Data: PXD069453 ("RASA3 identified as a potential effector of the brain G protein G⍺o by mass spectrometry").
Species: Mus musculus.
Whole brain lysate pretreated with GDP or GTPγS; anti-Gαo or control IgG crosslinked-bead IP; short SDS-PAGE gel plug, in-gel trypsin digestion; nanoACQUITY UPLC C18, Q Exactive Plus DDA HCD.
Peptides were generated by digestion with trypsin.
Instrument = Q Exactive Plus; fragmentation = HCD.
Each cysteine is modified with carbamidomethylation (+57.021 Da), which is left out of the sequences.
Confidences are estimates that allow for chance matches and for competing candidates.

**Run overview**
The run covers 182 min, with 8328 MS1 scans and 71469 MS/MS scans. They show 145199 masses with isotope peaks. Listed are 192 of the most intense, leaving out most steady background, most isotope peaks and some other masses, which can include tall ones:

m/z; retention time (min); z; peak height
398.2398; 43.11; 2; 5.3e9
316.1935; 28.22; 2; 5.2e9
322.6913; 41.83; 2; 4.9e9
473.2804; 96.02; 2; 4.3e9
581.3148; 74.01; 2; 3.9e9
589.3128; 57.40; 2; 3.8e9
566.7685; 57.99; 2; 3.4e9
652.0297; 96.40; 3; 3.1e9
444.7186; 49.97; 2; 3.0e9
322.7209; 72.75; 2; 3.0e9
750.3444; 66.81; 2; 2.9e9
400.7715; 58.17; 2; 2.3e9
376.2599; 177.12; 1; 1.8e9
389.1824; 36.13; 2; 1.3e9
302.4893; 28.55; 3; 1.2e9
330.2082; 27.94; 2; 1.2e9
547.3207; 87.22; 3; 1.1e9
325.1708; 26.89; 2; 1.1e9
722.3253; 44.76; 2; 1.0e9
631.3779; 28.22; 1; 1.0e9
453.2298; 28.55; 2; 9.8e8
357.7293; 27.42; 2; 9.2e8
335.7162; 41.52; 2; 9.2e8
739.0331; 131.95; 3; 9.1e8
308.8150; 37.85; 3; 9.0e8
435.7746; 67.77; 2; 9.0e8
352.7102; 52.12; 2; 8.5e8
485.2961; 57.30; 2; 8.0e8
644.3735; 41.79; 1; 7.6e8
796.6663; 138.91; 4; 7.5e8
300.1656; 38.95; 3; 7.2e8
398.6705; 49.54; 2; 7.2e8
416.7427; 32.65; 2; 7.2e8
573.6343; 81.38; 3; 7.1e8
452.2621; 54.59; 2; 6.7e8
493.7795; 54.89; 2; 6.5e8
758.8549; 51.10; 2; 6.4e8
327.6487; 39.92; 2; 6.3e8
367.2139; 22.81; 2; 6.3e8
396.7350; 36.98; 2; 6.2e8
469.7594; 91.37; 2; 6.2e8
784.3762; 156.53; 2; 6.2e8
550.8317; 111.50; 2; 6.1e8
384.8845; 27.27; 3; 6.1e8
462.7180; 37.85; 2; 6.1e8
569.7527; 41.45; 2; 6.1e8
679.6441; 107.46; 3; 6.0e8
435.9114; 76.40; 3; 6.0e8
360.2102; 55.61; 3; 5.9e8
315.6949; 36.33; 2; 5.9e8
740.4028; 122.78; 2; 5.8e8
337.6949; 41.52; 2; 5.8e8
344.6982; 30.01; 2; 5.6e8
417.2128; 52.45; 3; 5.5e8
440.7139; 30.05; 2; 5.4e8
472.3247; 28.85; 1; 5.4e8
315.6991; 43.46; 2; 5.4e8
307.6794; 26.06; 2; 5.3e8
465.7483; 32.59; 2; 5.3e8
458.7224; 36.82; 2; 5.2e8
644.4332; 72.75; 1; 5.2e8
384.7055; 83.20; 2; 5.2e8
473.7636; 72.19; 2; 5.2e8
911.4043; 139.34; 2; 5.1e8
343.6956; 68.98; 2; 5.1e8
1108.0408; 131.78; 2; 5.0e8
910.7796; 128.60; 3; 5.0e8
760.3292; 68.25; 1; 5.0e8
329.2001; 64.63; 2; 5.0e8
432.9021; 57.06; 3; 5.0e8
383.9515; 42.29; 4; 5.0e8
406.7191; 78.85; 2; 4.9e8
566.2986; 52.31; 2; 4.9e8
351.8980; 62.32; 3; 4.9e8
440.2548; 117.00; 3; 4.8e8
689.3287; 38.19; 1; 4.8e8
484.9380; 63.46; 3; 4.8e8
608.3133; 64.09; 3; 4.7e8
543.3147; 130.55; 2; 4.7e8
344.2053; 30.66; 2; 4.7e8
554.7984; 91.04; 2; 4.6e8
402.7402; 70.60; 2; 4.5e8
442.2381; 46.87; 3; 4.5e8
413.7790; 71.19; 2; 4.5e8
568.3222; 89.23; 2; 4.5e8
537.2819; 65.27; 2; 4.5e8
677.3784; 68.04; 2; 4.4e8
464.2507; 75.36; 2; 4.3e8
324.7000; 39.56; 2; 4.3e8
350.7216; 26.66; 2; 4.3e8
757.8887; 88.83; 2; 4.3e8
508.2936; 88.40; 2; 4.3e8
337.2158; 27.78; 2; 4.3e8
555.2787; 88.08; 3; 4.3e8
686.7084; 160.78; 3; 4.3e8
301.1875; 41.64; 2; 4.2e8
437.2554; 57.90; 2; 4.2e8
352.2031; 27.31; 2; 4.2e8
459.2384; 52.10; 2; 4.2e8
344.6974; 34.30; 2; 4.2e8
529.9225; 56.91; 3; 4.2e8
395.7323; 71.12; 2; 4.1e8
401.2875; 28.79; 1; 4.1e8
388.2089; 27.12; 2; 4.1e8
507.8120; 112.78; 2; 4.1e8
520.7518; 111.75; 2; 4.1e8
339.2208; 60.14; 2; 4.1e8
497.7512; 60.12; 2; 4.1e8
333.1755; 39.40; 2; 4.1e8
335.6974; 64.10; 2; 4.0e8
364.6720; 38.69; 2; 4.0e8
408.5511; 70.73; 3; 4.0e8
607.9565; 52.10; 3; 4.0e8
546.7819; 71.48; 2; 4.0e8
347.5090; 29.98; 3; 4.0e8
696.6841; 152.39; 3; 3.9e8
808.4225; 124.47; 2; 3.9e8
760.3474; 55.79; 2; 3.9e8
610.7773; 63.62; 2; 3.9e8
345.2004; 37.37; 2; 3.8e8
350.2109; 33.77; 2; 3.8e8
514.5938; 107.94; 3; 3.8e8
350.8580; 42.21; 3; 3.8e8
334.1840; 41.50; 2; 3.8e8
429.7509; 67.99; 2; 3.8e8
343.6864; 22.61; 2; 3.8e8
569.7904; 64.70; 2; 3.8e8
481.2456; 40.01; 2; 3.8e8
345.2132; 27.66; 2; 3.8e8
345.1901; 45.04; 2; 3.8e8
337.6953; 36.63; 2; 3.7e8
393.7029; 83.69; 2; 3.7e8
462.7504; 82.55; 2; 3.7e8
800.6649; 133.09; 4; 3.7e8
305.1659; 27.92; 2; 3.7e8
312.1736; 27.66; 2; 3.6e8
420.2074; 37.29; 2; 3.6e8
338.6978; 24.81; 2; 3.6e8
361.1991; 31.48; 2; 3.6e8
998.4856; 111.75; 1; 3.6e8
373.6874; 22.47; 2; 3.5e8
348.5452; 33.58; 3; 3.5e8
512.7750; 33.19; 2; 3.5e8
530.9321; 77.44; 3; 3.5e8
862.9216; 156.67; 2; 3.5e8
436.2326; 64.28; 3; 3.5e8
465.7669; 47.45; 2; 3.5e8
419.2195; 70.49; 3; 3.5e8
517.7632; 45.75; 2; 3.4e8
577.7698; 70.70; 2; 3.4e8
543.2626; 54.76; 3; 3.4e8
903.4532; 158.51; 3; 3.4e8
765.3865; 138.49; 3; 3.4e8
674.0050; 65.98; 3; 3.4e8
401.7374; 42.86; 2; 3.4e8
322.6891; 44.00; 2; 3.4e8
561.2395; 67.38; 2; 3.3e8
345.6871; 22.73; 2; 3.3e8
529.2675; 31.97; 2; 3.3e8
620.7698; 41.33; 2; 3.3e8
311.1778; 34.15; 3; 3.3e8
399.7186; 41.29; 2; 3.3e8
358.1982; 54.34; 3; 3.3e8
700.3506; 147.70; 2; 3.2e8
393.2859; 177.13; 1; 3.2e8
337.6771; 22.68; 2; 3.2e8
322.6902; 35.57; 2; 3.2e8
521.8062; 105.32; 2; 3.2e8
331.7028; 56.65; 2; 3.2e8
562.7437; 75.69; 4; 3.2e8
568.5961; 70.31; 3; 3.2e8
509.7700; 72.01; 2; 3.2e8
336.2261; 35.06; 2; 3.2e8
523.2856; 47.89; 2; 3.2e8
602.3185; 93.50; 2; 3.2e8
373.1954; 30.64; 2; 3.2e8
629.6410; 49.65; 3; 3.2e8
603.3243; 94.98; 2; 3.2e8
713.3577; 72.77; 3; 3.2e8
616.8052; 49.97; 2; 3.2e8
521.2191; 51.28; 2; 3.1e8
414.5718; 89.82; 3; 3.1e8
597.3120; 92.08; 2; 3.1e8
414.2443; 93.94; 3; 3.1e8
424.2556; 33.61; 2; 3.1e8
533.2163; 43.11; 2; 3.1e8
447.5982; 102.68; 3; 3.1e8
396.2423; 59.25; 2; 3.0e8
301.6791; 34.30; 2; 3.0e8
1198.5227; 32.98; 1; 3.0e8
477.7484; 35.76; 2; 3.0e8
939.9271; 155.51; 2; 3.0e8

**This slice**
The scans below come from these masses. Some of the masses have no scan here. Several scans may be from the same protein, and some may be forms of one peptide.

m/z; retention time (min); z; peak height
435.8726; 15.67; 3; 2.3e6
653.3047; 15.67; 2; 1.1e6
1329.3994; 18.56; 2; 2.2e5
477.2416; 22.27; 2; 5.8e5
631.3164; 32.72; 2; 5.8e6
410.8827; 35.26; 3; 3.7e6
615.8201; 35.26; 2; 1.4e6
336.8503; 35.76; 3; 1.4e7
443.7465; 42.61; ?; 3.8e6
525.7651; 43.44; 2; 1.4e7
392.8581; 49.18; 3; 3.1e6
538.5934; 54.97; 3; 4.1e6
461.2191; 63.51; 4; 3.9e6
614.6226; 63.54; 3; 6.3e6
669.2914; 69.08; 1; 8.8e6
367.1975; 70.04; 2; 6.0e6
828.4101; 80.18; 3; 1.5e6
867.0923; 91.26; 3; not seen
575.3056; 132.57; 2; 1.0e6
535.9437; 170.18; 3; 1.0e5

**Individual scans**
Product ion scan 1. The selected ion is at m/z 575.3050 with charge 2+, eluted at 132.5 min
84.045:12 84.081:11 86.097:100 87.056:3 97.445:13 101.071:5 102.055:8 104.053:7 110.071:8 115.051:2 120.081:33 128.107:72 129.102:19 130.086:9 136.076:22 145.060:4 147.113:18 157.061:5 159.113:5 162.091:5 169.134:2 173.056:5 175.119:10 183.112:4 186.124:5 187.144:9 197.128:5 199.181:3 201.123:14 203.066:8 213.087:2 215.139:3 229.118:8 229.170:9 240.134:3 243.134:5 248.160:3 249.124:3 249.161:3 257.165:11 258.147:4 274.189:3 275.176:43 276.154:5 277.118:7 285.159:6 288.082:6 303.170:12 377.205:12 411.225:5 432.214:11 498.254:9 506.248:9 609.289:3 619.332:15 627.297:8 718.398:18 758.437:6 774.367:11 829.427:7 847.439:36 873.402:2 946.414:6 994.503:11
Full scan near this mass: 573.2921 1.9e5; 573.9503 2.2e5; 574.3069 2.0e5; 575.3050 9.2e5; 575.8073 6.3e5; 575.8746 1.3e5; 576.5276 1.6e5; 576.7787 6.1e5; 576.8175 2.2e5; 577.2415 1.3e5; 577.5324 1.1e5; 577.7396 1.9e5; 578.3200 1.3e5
Likeliest peptide: (ac)-LFEVIETEK - moderate, 75%; or something else - very low, 25%
What each peak is:
84.045 12 imm E-H2O
84.081 11 imm K-NH3
86.097 100 imm L/I
87.056 3 unassigned
97.445 13 unassigned
101.071 5 unassigned
102.055 8 imm E
104.053 7 unassigned
110.071 8 unassigned
115.051 2 unassigned
120.081 33 imm F
128.107 72 a1
129.102 19 y1-H2O
130.086 9 y1-NH3
136.076 22 unassigned
145.060 4 unassigned
147.113 18 y1
157.061 5 unassigned
159.113 5 unassigned
162.091 5 unassigned
169.134 2 unassigned
173.056 5 unassigned
175.119 10 unassigned
183.112 4 unassigned
186.124 5 unassigned
187.144 9 unassigned
197.128 5 unassigned
199.181 3 unassigned
201.123 14 internal EV-CO
203.066 8 unassigned
213.087 2 unassigned
215.139 3 internal IE-CO
229.118 8 internal EV
229.170 9 unassigned
240.134 3 unassigned
243.134 5 internal IE
248.160 3 unassigned
249.124 3 internal FE-CO
249.161 3 unassigned
257.165 11 unassigned
258.147 4 y2-H2O
274.189 3 unassigned
275.176 43 a2
276.154 5 y2
277.118 7 internal FE
285.159 6 b2-H2O
288.082 6 unassigned
303.170 12 b2
377.205 12 y3
411.225 5 unassigned
432.214 11 b3
498.254 9 unassigned
506.248 9 y4
609.289 3 unassigned
619.332 15 y5
627.297 8 unassigned
718.398 18 y6
758.437 6 unassigned
774.367 11 unassigned
829.427 7 y7-H2O
847.439 36 y7
873.402 2 unassigned
946.414 6 unassigned
994.503 11 y8

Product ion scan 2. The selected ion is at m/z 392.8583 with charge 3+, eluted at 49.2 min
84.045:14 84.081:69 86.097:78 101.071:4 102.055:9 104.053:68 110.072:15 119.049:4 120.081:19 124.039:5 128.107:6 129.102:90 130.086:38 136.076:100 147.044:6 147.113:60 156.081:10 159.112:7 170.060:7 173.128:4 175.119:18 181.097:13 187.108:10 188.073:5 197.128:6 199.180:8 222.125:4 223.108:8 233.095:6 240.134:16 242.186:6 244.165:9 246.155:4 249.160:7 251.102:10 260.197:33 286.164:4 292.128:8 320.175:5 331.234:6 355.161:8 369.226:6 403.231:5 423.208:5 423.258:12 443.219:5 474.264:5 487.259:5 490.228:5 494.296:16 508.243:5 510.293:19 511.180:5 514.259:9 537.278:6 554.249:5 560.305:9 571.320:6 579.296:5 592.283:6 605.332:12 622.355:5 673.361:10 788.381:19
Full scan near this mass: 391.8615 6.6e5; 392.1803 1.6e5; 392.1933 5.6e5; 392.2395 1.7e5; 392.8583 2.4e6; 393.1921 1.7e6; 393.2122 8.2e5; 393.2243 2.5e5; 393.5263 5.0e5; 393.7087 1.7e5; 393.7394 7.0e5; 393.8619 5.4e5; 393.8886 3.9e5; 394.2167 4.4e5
Likeliest peptide: MEKDYSYLK - very high, 99%
What each peak is:
84.045 14 imm E-H2O
84.081 69 imm K-NH3
86.097 78 imm L/I
101.071 4 unassigned
102.055 9 imm E
104.053 68 imm M
110.072 15 unassigned
119.049 4 unassigned
120.081 19 unassigned
124.039 5 unassigned
128.107 6 unassigned
129.102 90 y1-H2O
130.086 38 y1-NH3
136.076 100 imm Y
147.044 6 unassigned
147.113 60 y1
156.081 10 unassigned
159.112 7 unassigned
170.060 7 unassigned
173.128 4 unassigned
175.119 18 unassigned
181.097 13 unassigned
187.108 10 unassigned
188.073 5 unassigned
197.128 6 unassigned
199.180 8 unassigned
222.125 4 unassigned
223.108 8 internal YS-CO
233.095 6 a2
240.134 16 unassigned
242.186 6 y2-H2O
244.165 9 unassigned
246.155 4 unassigned
249.160 7 unassigned
251.102 10 internal YS
260.197 33 y2
286.164 4 unassigned
292.128 8 unassigned
320.175 5 unassigned
331.234 6 unassigned
355.161 8 unassigned
369.226 6 unassigned
403.231 5 unassigned
423.208 5 unassigned
423.258 12 y3
443.219 5 unassigned
474.264 5 unassigned
487.259 5 unassigned
490.228 5 unassigned
494.296 16 unassigned
508.243 5 unassigned
510.293 19 y4
511.180 5 unassigned
514.259 9 y8-H2O 2+
537.278 6 unassigned
554.249 5 unassigned
560.305 9 unassigned
571.320 6 unassigned
579.296 5 unassigned
592.283 6 unassigned
605.332 12 unassigned
622.355 5 unassigned
673.361 10 y5
788.381 19 y6

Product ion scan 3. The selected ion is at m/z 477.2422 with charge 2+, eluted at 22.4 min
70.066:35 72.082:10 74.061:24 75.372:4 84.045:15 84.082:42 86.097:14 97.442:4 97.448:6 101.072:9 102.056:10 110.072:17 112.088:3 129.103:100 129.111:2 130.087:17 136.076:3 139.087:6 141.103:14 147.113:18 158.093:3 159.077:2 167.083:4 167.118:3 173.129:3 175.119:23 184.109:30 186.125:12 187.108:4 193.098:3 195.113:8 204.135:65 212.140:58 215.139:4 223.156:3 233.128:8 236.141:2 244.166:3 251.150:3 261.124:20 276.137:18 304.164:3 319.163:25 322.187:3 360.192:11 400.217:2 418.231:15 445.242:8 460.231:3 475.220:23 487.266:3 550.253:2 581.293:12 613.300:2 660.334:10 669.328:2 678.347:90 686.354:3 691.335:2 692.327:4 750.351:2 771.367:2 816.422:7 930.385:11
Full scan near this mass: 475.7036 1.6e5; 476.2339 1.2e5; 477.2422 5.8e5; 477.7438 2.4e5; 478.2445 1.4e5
Likeliest peptide: unassigned

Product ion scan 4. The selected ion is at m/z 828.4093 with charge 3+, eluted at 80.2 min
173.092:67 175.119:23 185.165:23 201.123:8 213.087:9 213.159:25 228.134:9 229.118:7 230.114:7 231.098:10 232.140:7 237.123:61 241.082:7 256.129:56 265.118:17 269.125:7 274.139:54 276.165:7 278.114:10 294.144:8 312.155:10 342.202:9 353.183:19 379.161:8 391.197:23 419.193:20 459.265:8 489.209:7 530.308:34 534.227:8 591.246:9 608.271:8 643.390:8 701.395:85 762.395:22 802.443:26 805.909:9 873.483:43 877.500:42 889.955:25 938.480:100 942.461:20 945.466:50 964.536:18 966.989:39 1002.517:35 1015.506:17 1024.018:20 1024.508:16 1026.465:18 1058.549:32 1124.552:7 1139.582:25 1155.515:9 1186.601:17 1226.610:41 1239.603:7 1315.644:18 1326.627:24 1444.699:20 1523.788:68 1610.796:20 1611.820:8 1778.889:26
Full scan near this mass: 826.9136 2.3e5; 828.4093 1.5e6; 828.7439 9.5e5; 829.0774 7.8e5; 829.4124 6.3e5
Likeliest peptide: TATYNGPPASPSLSHEATPLSQTR - very high, 99%
What each peak is:
173.092 67 b2
175.119 23 y1
185.165 23 unassigned
201.123 8 internal SL
213.087 9 unassigned
213.159 25 unassigned
228.134 9 unassigned
229.118 7 unassigned
230.114 7 internal QT
231.098 10 unassigned
232.140 7 unassigned
237.123 61 y4-H2O 2+
241.082 7 unassigned
256.129 56 b3-H2O
265.118 17 internal TY
269.125 7 internal NGP
274.139 54 b3
276.165 7 y2
278.114 10 internal YN
294.144 8 unassigned
312.155 10 unassigned
342.202 9 unassigned
353.183 19 internal PPAS
379.161 8 internal TYN
391.197 23 unassigned
419.193 20 b4-H2O
459.265 8 unassigned
489.209 7 unassigned
530.308 34 unassigned
534.227 8 b5-NH3
591.246 9 b6-NH3
608.271 8 b6
643.390 8 unassigned
701.395 85 y6
762.395 22 y14 2+
802.443 26 y7
805.909 9 y15 2+
873.483 43 y8
877.500 42 unassigned
889.955 25 y17 2+
938.480 100 y18 2+
942.461 20 unassigned
945.466 50 unassigned
964.536 18 unassigned
966.989 39 y19 2+
1002.517 35 y9
1015.506 17 y20-NH3 2+
1024.018 20 y20 2+
1024.508 16 unassigned
1026.465 18 unassigned
1058.549 32 unassigned
1124.552 7 unassigned
1139.582 25 y10
1155.515 9 unassigned
1186.601 17 unassigned
1226.610 41 y11
1239.603 7 b13-H2O
1315.644 18 unassigned
1326.627 24 b14-H2O
1444.699 20 unassigned
1523.788 68 y14
1610.796 20 y15
1611.820 8 unassigned
1778.889 26 y17

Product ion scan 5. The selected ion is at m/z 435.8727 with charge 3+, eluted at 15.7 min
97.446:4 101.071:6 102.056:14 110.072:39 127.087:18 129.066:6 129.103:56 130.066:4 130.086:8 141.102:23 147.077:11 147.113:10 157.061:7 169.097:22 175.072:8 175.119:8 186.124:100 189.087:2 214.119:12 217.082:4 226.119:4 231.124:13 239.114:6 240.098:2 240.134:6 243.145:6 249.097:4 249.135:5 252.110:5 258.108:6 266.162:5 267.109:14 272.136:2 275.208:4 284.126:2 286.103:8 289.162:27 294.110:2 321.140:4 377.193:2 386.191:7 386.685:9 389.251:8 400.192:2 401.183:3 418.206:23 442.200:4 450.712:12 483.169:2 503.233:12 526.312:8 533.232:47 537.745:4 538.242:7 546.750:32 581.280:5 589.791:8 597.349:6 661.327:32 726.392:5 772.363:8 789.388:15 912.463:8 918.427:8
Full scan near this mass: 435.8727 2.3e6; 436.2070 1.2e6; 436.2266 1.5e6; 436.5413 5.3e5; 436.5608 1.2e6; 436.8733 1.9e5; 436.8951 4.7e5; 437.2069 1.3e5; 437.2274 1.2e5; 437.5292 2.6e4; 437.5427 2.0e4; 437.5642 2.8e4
Likeliest peptide: NVSSEQKDENR - very high, 99%
What each peak is:
97.446 4 unassigned
101.071 6 imm Q
102.056 14 imm E
110.072 39 unassigned
127.087 18 unassigned
129.066 6 unassigned
129.103 56 unassigned
130.066 4 unassigned
130.086 8 unassigned
141.102 23 unassigned
147.077 11 internal SS-CO
147.113 10 unassigned
157.061 7 internal SS-H2O
169.097 22 unassigned
175.072 8 internal SS
175.119 8 y1
186.124 100 a2
189.087 2 internal SE-CO
214.119 12 b2
217.082 4 internal SE
226.119 4 unassigned
231.124 13 unassigned
239.114 6 unassigned
240.098 2 internal EQ-H2O
240.134 6 unassigned
243.145 6 unassigned
249.097 4 unassigned
249.135 5 unassigned
252.110 5 unassigned
258.108 6 internal EQ
266.162 5 unassigned
267.109 14 unassigned
272.136 2 y2-NH3
275.208 4 unassigned
284.126 2 b3-NH3
286.103 8 unassigned
289.162 27 y2
294.110 2 unassigned
321.140 4 unassigned
377.193 2 unassigned
386.191 7 y6-H2O 2+
386.685 9 y6-NH3 2+
389.251 8 unassigned
400.192 2 y3-H2O
401.183 3 y3-NH3
418.206 23 y3
442.200 4 unassigned
450.712 12 y7-H2O 2+
483.169 2 unassigned
503.233 12 y8 2+
526.312 8 unassigned
533.232 47 y4
537.745 4 y9-H2O 2+
538.242 7 y9-NH3 2+
546.750 32 y9 2+
581.280 5 unassigned
589.791 8 unassigned
597.349 6 unassigned
661.327 32 y5
726.392 5 unassigned
772.363 8 y6-NH3
789.388 15 y6
912.463 8 unassigned
918.427 8 y7
Likely co-fragmented peptide: KHEWEAHNKK, charge 3, m/z 436.23; its peaks: 147.113: y1; 266.162: b2; 275.208: y2; 389.251: y3; 526.312: y4; 581.280: b4; 597.349: y5; 726.392: y6

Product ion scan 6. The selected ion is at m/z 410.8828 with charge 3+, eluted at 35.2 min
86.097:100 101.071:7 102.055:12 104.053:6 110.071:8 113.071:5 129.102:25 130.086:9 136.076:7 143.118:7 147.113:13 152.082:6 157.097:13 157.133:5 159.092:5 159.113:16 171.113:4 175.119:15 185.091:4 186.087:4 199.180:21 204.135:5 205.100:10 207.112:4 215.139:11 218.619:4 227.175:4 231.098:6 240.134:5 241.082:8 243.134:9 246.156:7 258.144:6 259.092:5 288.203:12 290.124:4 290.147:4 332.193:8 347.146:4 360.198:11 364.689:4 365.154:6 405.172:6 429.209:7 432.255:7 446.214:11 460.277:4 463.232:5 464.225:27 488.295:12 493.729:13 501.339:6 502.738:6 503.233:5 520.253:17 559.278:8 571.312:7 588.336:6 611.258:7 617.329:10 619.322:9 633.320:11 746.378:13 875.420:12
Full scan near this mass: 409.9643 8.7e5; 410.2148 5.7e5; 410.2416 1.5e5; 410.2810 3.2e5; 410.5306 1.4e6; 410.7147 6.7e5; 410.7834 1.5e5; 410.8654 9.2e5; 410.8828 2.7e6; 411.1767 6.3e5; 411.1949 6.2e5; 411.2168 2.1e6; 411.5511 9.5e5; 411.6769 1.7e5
Likeliest peptide: LLEEEEKNAR - very high, 99%
What each peak is:
86.097 100 imm L/I
101.071 7 unassigned
102.055 12 imm E
104.053 6 unassigned
110.071 8 unassigned
113.071 5 unassigned
129.102 25 unassigned
130.086 9 unassigned
136.076 7 unassigned
143.118 7 unassigned
147.113 13 unassigned
152.082 6 unassigned
157.097 13 unassigned
157.133 5 unassigned
159.092 5 unassigned
159.113 16 unassigned
171.113 4 unassigned
175.119 15 y1
185.091 4 unassigned
186.087 4 internal NA
199.180 21 a2
204.135 5 unassigned
205.100 10 unassigned
207.112 4 unassigned
215.139 11 internal LE-CO
218.619 4 unassigned
227.175 4 b2
231.098 6 internal EE-CO
240.134 5 internal EK-H2O
241.082 8 internal EE-H2O
243.134 9 internal LE
246.156 7 y2
258.144 6 internal EK
259.092 5 internal EE
288.203 12 unassigned
290.124 4 unassigned
290.147 4 unassigned
332.193 8 unassigned
347.146 4 unassigned
360.198 11 y3
364.689 4 y6-H2O 2+
365.154 6 unassigned
405.172 6 unassigned
429.209 7 y7-H2O 2+
432.255 7 unassigned
446.214 11 unassigned
460.277 4 unassigned
463.232 5 unassigned
464.225 27 unassigned
488.295 12 y4
493.729 13 y8-H2O 2+
501.339 6 unassigned
502.738 6 y8 2+
503.233 5 unassigned
520.253 17 b9-NH3 2+
559.278 8 y9 2+
571.312 7 unassigned
588.336 6 unassigned
611.258 7 unassigned
617.329 10 unassigned
619.322 9 unassigned
633.320 11 unassigned
746.378 13 y6
875.420 12 y7

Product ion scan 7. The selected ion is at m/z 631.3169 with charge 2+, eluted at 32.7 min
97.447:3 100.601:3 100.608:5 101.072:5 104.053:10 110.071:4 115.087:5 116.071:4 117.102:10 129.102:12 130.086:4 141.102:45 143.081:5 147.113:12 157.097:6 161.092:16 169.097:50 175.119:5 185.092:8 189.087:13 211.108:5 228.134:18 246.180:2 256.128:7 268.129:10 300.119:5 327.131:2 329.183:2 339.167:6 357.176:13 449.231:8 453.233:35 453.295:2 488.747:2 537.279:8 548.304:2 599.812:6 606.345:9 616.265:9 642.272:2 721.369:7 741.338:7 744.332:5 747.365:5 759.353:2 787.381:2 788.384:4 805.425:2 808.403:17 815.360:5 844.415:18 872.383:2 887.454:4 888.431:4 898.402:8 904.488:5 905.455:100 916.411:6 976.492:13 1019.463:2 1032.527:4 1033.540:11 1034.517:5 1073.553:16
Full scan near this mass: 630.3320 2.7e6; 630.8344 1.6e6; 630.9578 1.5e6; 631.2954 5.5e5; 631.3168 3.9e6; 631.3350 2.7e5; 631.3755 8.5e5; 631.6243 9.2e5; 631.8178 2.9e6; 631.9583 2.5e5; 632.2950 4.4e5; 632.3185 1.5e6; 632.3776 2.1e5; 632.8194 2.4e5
Likeliest peptide: TSPAPSDSATTVK - very high, 99%
What each peak is:
97.447 3 unassigned
100.601 3 unassigned
100.608 5 unassigned
101.072 5 unassigned
104.053 10 unassigned
110.071 4 unassigned
115.087 5 unassigned
116.071 4 unassigned
117.102 10 unassigned
129.102 12 y1-H2O
130.086 4 y1-NH3
141.102 45 internal PA-CO
143.081 5 unassigned
147.113 12 y1
157.097 6 internal SP-CO
161.092 16 a2
169.097 50 internal PA
175.119 5 unassigned
185.092 8 internal SP
189.087 13 b2
211.108 5 unassigned
228.134 18 unassigned
246.180 2 y2
256.128 7 internal SPA
268.129 10 b3-H2O
300.119 5 internal PSD
327.131 2 unassigned
329.183 2 a4
339.167 6 b4-H2O
357.176 13 b4
449.231 8 unassigned
453.233 35 y9 2+
453.295 2 unassigned
488.747 2 y10 2+
537.279 8 y11 2+
548.304 2 unassigned
599.812 6 unassigned
606.345 9 y6
616.265 9 unassigned
642.272 2 unassigned
721.369 7 y7
741.338 7 unassigned
744.332 5 unassigned
747.365 5 unassigned
759.353 2 unassigned
787.381 2 unassigned
788.384 4 unassigned
805.425 2 unassigned
808.403 17 y8
815.360 5 unassigned
844.415 18 unassigned
872.383 2 unassigned
887.454 4 y9-H2O
888.431 4 y9-NH3
898.402 8 unassigned
904.488 5 unassigned
905.455 100 y9
916.411 6 unassigned
976.492 13 y10
1019.463 2 unassigned
1032.527 4 unassigned
1033.540 11 unassigned
1034.517 5 unassigned
1073.553 16 y11

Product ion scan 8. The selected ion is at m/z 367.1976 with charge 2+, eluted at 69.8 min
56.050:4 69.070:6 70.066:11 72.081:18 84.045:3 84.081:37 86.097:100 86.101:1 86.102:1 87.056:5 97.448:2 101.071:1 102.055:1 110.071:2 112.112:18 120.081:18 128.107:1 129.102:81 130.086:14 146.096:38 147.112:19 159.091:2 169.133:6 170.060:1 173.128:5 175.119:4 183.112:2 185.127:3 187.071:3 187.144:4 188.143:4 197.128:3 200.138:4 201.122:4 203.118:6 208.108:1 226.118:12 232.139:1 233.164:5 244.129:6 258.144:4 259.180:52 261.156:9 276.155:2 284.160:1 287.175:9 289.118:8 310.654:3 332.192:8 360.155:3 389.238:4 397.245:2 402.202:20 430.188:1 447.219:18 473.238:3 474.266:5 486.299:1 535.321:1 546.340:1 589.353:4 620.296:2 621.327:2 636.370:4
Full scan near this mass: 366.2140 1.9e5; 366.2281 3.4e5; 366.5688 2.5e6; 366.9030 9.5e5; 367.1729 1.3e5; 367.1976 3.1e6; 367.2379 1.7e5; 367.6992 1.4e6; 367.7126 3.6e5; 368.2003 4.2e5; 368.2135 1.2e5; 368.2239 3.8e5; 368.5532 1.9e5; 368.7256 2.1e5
Likeliest peptide: SINSANK - high, 85%; or something else - very low, 15%
What each peak is:
56.050 4 unassigned
69.070 6 unassigned
70.066 11 unassigned
72.081 18 unassigned
84.045 3 unassigned
84.081 37 imm K-NH3
86.097 100 imm L/I
86.101 1 unassigned
86.102 1 unassigned
87.056 5 imm N
97.448 2 unassigned
101.071 1 unassigned
102.055 1 unassigned
110.071 2 unassigned
112.112 18 unassigned
120.081 18 unassigned
128.107 1 unassigned
129.102 81 y1-H2O
130.086 14 y1-NH3
146.096 38 unassigned
147.112 19 y1
159.091 2 unassigned
169.133 6 unassigned
170.060 1 unassigned
173.128 5 a2
175.119 4 unassigned
183.112 2 b2-H2O
185.127 3 unassigned
187.071 3 unassigned
187.144 4 unassigned
188.143 4 unassigned
197.128 3 unassigned
200.138 4 unassigned
201.122 4 b2
203.118 6 unassigned
208.108 1 unassigned
226.118 12 unassigned
232.139 1 unassigned
233.164 5 unassigned
244.129 6 y2-NH3
258.144 4 unassigned
259.180 52 unassigned
261.156 9 y2
276.155 2 unassigned
284.160 1 unassigned
287.175 9 a3
289.118 8 unassigned
310.654 3 unassigned
332.192 8 y3
360.155 3 unassigned
389.238 4 unassigned
397.245 2 unassigned
402.202 20 b4
430.188 1 unassigned
447.219 18 unassigned
473.238 3 b5
474.266 5 unassigned
486.299 1 unassigned
535.321 1 unassigned
546.340 1 unassigned
589.353 4 unassigned
620.296 2 unassigned
621.327 2 unassigned
636.370 4 unassigned

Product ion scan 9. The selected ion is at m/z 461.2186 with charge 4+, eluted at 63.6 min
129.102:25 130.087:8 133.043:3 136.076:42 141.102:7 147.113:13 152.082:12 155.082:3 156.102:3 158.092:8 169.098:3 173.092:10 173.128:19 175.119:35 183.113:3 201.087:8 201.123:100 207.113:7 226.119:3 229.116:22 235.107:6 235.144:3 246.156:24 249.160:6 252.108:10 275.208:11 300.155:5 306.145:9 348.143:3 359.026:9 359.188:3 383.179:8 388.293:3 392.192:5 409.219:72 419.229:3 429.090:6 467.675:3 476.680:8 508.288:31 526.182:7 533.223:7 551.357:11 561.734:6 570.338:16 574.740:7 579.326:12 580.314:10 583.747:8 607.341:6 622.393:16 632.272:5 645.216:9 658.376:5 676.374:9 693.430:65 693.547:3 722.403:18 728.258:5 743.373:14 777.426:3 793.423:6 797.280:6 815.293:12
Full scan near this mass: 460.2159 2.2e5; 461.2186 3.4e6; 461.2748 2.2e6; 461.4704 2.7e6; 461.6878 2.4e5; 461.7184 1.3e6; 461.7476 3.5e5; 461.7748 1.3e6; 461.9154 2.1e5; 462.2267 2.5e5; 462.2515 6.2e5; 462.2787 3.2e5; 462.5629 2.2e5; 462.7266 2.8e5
Likeliest peptide: HNNCMASHLTPAVYAR - very high, 99%
What each peak is:
129.102 25 unassigned
130.087 8 unassigned
133.043 3 imm C(cam)
136.076 42 imm Y
141.102 7 unassigned
147.113 13 unassigned
152.082 12 unassigned
155.082 3 unassigned
156.102 3 unassigned
158.092 8 y1-NH3
169.098 3 unassigned
173.092 10 unassigned
173.128 19 unassigned
175.119 35 y1
183.113 3 unassigned
201.087 8 unassigned
201.123 100 unassigned
207.113 7 unassigned
226.119 3 unassigned
229.116 22 unassigned
235.107 6 unassigned
235.144 3 unassigned
246.156 24 y2
249.160 6 unassigned
252.108 10 b2
275.208 11 unassigned
300.155 5 unassigned
306.145 9 unassigned
348.143 3 b3-H2O
359.026 9 unassigned
359.188 3 unassigned
383.179 8 unassigned
388.293 3 unassigned
392.192 5 y3-NH3
409.219 72 y3
419.229 3 unassigned
429.090 6 unassigned
467.675 3 b8-H2O 2+
476.680 8 b8 2+
508.288 31 y4
526.182 7 b4
533.223 7 b9 2+
551.357 11 unassigned
561.734 6 unassigned
570.338 16 unassigned
574.740 7 b10-H2O 2+
579.326 12 y5
580.314 10 unassigned
583.747 8 b10 2+
607.341 6 unassigned
622.393 16 unassigned
632.272 5 b11 2+
645.216 9 unassigned
658.376 5 unassigned
676.374 9 y6
693.430 65 unassigned
693.547 3 unassigned
722.403 18 unassigned
728.258 5 b6
743.373 14 unassigned
777.426 3 y7
793.423 6 unassigned
797.280 6 b7-H2O
815.293 12 b7

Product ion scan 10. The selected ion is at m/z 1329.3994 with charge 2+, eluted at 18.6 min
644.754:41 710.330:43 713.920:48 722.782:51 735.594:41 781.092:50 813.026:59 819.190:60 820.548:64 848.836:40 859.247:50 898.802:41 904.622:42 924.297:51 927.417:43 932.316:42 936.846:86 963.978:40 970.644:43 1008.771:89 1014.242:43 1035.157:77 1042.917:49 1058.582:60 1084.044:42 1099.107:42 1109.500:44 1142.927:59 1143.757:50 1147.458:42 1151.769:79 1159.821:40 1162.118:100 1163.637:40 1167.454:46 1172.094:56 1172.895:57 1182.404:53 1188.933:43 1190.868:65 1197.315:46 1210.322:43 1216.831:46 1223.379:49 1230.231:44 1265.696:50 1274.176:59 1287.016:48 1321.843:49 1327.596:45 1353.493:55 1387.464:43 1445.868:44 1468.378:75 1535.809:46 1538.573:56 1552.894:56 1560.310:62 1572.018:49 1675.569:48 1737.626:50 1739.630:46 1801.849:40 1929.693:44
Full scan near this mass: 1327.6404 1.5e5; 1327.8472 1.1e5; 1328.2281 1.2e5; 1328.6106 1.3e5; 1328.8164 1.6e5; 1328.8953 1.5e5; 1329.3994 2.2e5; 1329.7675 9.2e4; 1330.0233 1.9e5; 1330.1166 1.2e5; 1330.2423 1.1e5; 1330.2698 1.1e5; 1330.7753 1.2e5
Likeliest peptide: not identified

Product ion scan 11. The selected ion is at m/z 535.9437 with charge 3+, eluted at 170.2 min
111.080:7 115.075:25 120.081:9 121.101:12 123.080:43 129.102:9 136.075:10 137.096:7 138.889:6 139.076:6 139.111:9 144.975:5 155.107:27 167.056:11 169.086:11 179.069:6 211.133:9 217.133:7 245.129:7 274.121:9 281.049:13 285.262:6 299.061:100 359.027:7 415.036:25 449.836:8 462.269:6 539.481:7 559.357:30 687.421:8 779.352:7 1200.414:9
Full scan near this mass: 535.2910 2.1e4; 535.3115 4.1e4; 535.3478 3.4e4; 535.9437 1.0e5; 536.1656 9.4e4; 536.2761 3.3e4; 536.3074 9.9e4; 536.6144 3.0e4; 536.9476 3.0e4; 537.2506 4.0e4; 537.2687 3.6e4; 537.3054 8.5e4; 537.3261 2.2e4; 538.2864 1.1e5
Likeliest peptide: no confident match

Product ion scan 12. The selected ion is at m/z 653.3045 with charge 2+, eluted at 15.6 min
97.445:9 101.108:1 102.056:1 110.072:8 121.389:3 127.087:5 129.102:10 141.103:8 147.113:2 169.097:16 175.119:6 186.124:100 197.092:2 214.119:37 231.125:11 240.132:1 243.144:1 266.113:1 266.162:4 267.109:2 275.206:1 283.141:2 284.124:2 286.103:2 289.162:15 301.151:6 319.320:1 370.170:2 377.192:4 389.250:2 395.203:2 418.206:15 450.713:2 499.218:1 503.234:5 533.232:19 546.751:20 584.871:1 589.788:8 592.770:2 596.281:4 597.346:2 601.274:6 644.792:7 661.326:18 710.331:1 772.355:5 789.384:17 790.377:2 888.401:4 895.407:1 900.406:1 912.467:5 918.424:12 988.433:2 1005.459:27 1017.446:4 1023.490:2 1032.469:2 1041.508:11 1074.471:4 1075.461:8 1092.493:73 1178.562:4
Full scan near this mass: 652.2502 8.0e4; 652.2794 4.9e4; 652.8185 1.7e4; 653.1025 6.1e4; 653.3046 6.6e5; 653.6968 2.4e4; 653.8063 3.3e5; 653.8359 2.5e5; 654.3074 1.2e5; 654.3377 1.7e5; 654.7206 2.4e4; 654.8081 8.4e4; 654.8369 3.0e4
Same neutral mass as scan 5, at another charge and at about the same time. Recurring here: scan 5's y2, y3, y4, y5, y6, y7, y8 2+ and y9 2+.
Likeliest peptide: NVSSEQKDENR - very high, 99%
What each peak is:
97.445 9 unassigned
101.108 1 imm K
102.056 1 imm E
110.072 8 unassigned
121.389 3 unassigned
127.087 5 unassigned
129.102 10 unassigned
141.103 8 unassigned
147.113 2 unassigned
169.097 16 unassigned
175.119 6 y1
186.124 100 a2
197.092 2 b2-NH3
214.119 37 b2
231.125 11 unassigned
240.132 1 unassigned
243.144 1 unassigned
266.113 1 unassigned
266.162 4 unassigned
267.109 2 unassigned
275.206 1 unassigned
283.141 2 b3-H2O
284.124 2 b3-NH3
286.103 2 unassigned
289.162 15 y2
301.151 6 b3
319.320 1 unassigned
370.170 2 b4-H2O
377.192 4 unassigned
389.250 2 unassigned
395.203 2 unassigned
418.206 15 y3
450.713 2 y7-H2O 2+
499.218 1 b5-H2O
503.234 5 y8 2+
533.232 19 y4
546.751 20 y9 2+
584.871 1 unassigned
589.788 8 unassigned
592.770 2 unassigned
596.281 4 y10 2+
597.346 2 unassigned
601.274 6 unassigned
644.792 7 p-NH3 2+
661.326 18 y5
710.331 1 unassigned
772.355 5 y6-NH3
789.384 17 y6
790.377 2 unassigned
888.401 4 b8
895.407 1 unassigned
900.406 1 y7-H2O
912.467 5 unassigned
918.424 12 y7
988.433 2 y8-NH3
1005.459 27 y8
1017.446 4 b9
1023.490 2 unassigned
1032.469 2 unassigned
1041.508 11 unassigned
1074.471 4 y9-H2O
1075.461 8 y9-NH3
1092.493 73 y9
1178.562 4 unassigned

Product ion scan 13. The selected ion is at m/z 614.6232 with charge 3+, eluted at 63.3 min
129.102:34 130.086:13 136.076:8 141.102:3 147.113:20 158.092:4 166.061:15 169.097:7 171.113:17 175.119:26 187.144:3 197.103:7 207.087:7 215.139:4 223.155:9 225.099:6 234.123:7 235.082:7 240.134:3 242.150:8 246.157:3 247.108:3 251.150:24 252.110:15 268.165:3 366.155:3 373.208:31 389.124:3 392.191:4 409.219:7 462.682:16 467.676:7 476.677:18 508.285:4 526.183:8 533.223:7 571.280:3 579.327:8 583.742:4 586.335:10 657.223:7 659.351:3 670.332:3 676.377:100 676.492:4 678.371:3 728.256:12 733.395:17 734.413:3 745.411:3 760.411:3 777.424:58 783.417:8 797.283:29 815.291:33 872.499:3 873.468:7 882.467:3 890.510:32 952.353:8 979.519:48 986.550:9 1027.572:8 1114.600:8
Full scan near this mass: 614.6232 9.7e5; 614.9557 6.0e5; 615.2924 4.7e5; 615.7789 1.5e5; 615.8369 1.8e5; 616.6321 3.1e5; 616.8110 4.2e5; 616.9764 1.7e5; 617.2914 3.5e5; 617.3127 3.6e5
The same neutral mass as scan 9, at another charge and at about the same time. The peaks in common include scan 9's b10 2+, y1, y2, y3, y4, y5, y6 and y7.
Likeliest peptide: HNNCMASHLTPAVYAR - very high, 99%
What each peak is:
129.102 34 unassigned
130.086 13 unassigned
136.076 8 imm Y
141.102 3 internal PA-CO
147.113 20 unassigned
158.092 4 y1-NH3
166.061 15 unassigned
169.097 7 internal PA
171.113 17 internal AV
175.119 26 y1
187.144 3 internal LT-CO
197.103 7 internal SH-CO
207.087 7 internal SH-H2O
215.139 4 internal LT
223.155 9 internal HL-CO
225.099 6 internal SH
234.123 7 unassigned
235.082 7 b2-NH3
240.134 3 unassigned
242.150 8 unassigned
246.157 3 y2
247.108 3 unassigned
251.150 24 internal HL
252.110 15 b2
268.165 3 internal PAV
366.155 3 b3
373.208 31 unassigned
389.124 3 internal NNC
392.191 4 y3-NH3
409.219 7 y3
462.682 16 unassigned
467.676 7 b8-H2O 2+
476.677 18 b8 2+
508.285 4 y4
526.183 8 b4
533.223 7 b9 2+
571.280 3 unassigned
579.327 8 y5
583.742 4 b10 2+
586.335 10 unassigned
657.223 7 b5
659.351 3 y6-NH3
670.332 3 unassigned
676.377 100 y6
676.492 4 unassigned
678.371 3 unassigned
728.256 12 b6
733.395 17 unassigned
734.413 3 unassigned
745.411 3 unassigned
760.411 3 unassigned
777.424 58 y7
783.417 8 unassigned
797.283 29 b7-H2O
815.291 33 b7
872.499 3 y8-H2O
873.468 7 unassigned
882.467 3 unassigned
890.510 32 y8
952.353 8 b8
979.519 48 unassigned
986.550 9 unassigned
1027.572 8 y9
1114.600 8 y10

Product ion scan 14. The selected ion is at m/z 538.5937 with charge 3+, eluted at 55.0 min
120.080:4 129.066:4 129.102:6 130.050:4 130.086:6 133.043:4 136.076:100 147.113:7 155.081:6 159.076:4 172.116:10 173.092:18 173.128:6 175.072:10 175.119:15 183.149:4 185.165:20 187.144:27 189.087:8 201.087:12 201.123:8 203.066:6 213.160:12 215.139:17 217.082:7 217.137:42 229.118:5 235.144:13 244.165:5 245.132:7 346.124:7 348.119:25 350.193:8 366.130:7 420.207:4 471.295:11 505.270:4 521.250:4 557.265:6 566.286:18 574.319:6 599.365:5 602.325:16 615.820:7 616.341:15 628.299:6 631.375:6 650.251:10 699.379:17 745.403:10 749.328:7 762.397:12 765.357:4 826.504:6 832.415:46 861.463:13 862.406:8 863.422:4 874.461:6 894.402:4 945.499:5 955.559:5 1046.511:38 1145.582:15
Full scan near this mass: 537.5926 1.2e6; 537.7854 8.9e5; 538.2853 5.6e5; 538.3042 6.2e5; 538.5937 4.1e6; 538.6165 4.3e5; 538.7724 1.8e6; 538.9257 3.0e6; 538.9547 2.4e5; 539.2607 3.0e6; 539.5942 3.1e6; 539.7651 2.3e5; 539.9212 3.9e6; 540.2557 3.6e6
Likeliest peptide: ILEEHEMEIMPNK at M+1 - low, 40%; or something else - low, 60%
What each peak is:
120.080 4 unassigned
129.066 4 unassigned
129.102 6 y1-H2O
130.050 4 unassigned
130.086 6 y1-NH3
133.043 4 unassigned
136.076 100 unassigned
147.113 7 y1
155.081 6 unassigned
159.076 4 unassigned
172.116 10 unassigned
173.092 18 unassigned
173.128 6 unassigned
175.072 10 unassigned
175.119 15 unassigned
183.149 4 unassigned
185.165 20 unassigned
187.144 27 unassigned
189.087 8 unassigned
201.087 12 unassigned
201.123 8 unassigned
203.066 6 unassigned
213.160 12 unassigned
215.139 17 unassigned
217.082 7 unassigned
217.137 42 unassigned
229.118 5 unassigned
235.144 13 unassigned
244.165 5 unassigned
245.132 7 y4 2+
346.124 7 unassigned
348.119 25 unassigned
350.193 8 unassigned
366.130 7 unassigned
420.207 4 unassigned
471.295 11 unassigned
505.270 4 unassigned
521.250 4 unassigned
557.265 6 unassigned
566.286 18 unassigned
574.319 6 unassigned
599.365 5 unassigned
602.325 16 y5
615.820 7 unassigned
616.341 15 unassigned
628.299 6 b10 2+
631.375 6 unassigned
650.251 10 unassigned
699.379 17 unassigned
745.403 10 unassigned
749.328 7 unassigned
762.397 12 unassigned
765.357 4 unassigned
826.504 6 unassigned
832.415 46 unassigned
861.463 13 unassigned
862.406 8 y7
863.422 4 unassigned
874.461 6 unassigned
894.402 4 unassigned
945.499 5 unassigned
955.559 5 unassigned
1046.511 38 unassigned
1145.582 15 unassigned

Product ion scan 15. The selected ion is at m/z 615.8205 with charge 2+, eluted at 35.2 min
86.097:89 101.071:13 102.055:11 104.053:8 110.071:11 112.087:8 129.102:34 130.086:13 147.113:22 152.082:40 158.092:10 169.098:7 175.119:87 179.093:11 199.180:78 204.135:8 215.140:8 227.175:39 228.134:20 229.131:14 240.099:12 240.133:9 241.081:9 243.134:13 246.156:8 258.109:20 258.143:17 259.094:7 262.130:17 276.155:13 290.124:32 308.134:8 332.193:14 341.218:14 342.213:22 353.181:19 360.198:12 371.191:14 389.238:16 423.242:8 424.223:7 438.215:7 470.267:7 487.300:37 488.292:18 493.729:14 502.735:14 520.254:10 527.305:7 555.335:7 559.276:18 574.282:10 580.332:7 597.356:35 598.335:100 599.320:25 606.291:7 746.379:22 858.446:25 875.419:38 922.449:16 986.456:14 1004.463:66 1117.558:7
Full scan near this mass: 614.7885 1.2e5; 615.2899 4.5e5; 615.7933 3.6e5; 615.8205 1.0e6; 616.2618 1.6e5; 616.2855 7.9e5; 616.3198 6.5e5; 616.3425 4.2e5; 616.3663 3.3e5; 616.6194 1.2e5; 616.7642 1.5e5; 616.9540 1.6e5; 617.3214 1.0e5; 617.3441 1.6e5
Same neutral mass as scan 6, at another charge and at about the same time. Shared peaks include scan 6's y1, y2, y3, y4, y6, y7, y8 2+ and y9 2+.
Likeliest peptide: LLEEEEKNAR - very high, 99%
What each peak is:
86.097 89 imm L/I
101.071 13 unassigned
102.055 11 imm E
104.053 8 unassigned
110.071 11 unassigned
112.087 8 imm R-NH3
129.102 34 unassigned
130.086 13 unassigned
147.113 22 unassigned
152.082 40 unassigned
158.092 10 y1-NH3
169.098 7 unassigned
175.119 87 y1
179.093 11 unassigned
199.180 78 a2
204.135 8 unassigned
215.140 8 internal LE-CO
227.175 39 b2
228.134 20 unassigned
229.131 14 y2-NH3
240.099 12 unassigned
240.133 9 internal EK-H2O
241.081 9 internal EE-H2O
243.134 13 internal LE
246.156 8 y2
258.109 20 unassigned
258.143 17 internal EK
259.094 7 internal EE
262.130 17 unassigned
276.155 13 unassigned
290.124 32 unassigned
308.134 8 unassigned
332.193 14 unassigned
341.218 14 unassigned
342.213 22 unassigned
353.181 19 unassigned
360.198 12 y3
371.191 14 unassigned
389.238 16 unassigned
423.242 8 unassigned
424.223 7 unassigned
438.215 7 y7 2+
470.267 7 unassigned
487.300 37 unassigned
488.292 18 y4
493.729 14 y8-H2O 2+
502.735 14 y8 2+
520.254 10 b9-NH3 2+
527.305 7 unassigned
555.335 7 unassigned
559.276 18 y9 2+
574.282 10 unassigned
580.332 7 unassigned
597.356 35 unassigned
598.335 100 unassigned
599.320 25 y5-H2O
606.291 7 unassigned
746.379 22 y6
858.446 25 unassigned
875.419 38 y7
922.449 16 unassigned
986.456 14 y8-H2O
1004.463 66 y8
1117.558 7 unassigned

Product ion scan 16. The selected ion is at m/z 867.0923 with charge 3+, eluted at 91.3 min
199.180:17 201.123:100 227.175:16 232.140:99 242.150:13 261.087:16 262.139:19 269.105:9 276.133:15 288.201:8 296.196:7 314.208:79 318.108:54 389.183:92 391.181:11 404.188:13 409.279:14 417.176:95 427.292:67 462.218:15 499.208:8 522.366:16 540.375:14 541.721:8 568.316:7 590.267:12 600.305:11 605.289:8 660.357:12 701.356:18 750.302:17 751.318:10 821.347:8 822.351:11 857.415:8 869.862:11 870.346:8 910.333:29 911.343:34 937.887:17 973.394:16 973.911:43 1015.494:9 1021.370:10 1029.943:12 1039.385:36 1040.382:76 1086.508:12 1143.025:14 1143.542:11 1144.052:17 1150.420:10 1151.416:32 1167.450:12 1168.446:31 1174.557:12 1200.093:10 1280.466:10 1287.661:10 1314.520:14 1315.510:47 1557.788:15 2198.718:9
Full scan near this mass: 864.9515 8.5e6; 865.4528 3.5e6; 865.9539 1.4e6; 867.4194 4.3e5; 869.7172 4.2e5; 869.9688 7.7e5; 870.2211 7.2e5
Likeliest peptide: TVILLLAHGSRDEVNETCGEGDGR at M+1 - high, 90%
What each peak is:
199.180 17 unassigned
201.123 100 b2
227.175 16 unassigned
232.140 99 y2
242.150 13 unassigned
261.087 16 unassigned
262.139 19 unassigned
269.105 9 unassigned
276.133 15 unassigned
288.201 8 unassigned
296.196 7 b3-H2O
314.208 79 b3
318.108 54 unassigned
389.183 92 unassigned
391.181 11 unassigned
404.188 13 y4
409.279 14 b4-H2O
417.176 95 unassigned
427.292 67 b4
462.218 15 unassigned
499.208 8 unassigned
522.366 16 b5-H2O
540.375 14 b5
541.721 8 unassigned
568.316 7 unassigned
590.267 12 unassigned
600.305 11 unassigned
605.289 8 unassigned
660.357 12 unassigned
701.356 18 unassigned
750.302 17 unassigned
751.318 10 unassigned
821.347 8 unassigned
822.351 11 unassigned
857.415 8 unassigned
869.862 11 unassigned
870.346 8 unassigned
910.333 29 unassigned
911.343 34 unassigned
937.887 17 y17 2+
973.394 16 y18 2+
973.911 43 unassigned
1015.494 9 unassigned
1021.370 10 unassigned
1029.943 12 y19 2+
1039.385 36 unassigned
1040.382 76 unassigned
1086.508 12 unassigned
1143.025 14 y21 2+
1143.542 11 unassigned
1144.052 17 unassigned
1150.420 10 unassigned
1151.416 32 unassigned
1167.450 12 unassigned
1168.446 31 unassigned
1174.557 12 unassigned
1200.093 10 unassigned
1280.466 10 unassigned
1287.661 10 unassigned
1314.520 14 unassigned
1315.510 47 unassigned
1557.788 15 unassigned
2198.718 9 unassigned

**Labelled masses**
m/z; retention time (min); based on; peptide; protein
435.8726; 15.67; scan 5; NVSSEQKDENR; Mark3
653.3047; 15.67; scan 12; NVSSEQKDENR; Mark3
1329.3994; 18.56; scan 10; unlabelled; -
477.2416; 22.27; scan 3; unlabelled; -
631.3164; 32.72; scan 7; TSPAPSDSATTVK; Specc1
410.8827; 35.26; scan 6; LLEEEEKNAR; Specc1
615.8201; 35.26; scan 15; LLEEEEKNAR; Specc1
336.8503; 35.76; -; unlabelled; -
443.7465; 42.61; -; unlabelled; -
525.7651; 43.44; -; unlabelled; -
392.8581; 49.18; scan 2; MEKDYSYLK; Specc1
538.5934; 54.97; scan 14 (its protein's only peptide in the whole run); ILEEHEMEIMPNK at M+1 (only a guess); Fsip2, if the peptide is right (rests on one peptide)
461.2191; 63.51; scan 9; HNNCMASHLTPAVYAR; Ckmt1
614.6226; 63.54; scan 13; HNNCMASHLTPAVYAR; Ckmt1
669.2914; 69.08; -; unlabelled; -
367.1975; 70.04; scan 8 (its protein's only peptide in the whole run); SINSANK; Lrp4 (rests on one peptide)
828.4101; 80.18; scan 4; TATYNGPPASPSLSHEATPLSQTR; Mark3
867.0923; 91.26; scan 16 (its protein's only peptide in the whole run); TVILLLAHGSRDEVNETCGEGDGR at M+1; Agap1 (rests on one peptide)
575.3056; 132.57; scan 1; (ac)-LFEVIETEK (uncertain); Mark3 (or a close relative), if the peptide is right
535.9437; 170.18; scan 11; unlabelled; -

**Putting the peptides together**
- Scans 2, 6, 7 and 15: 3 peptides of Cytospin-B (Specc1, Q5SXY1). These scans cover residues 622-630, 753-762 and 809-821 of its 1067 residues.
- Scans 4, 5 and 12: 2 peptides of MAP/microtubule affinity-regulating kinase 3 (Mark3, Q03141). These scans cover residues 574-597 and 641-651 of its 753 residues. Scan 1 may belong here too.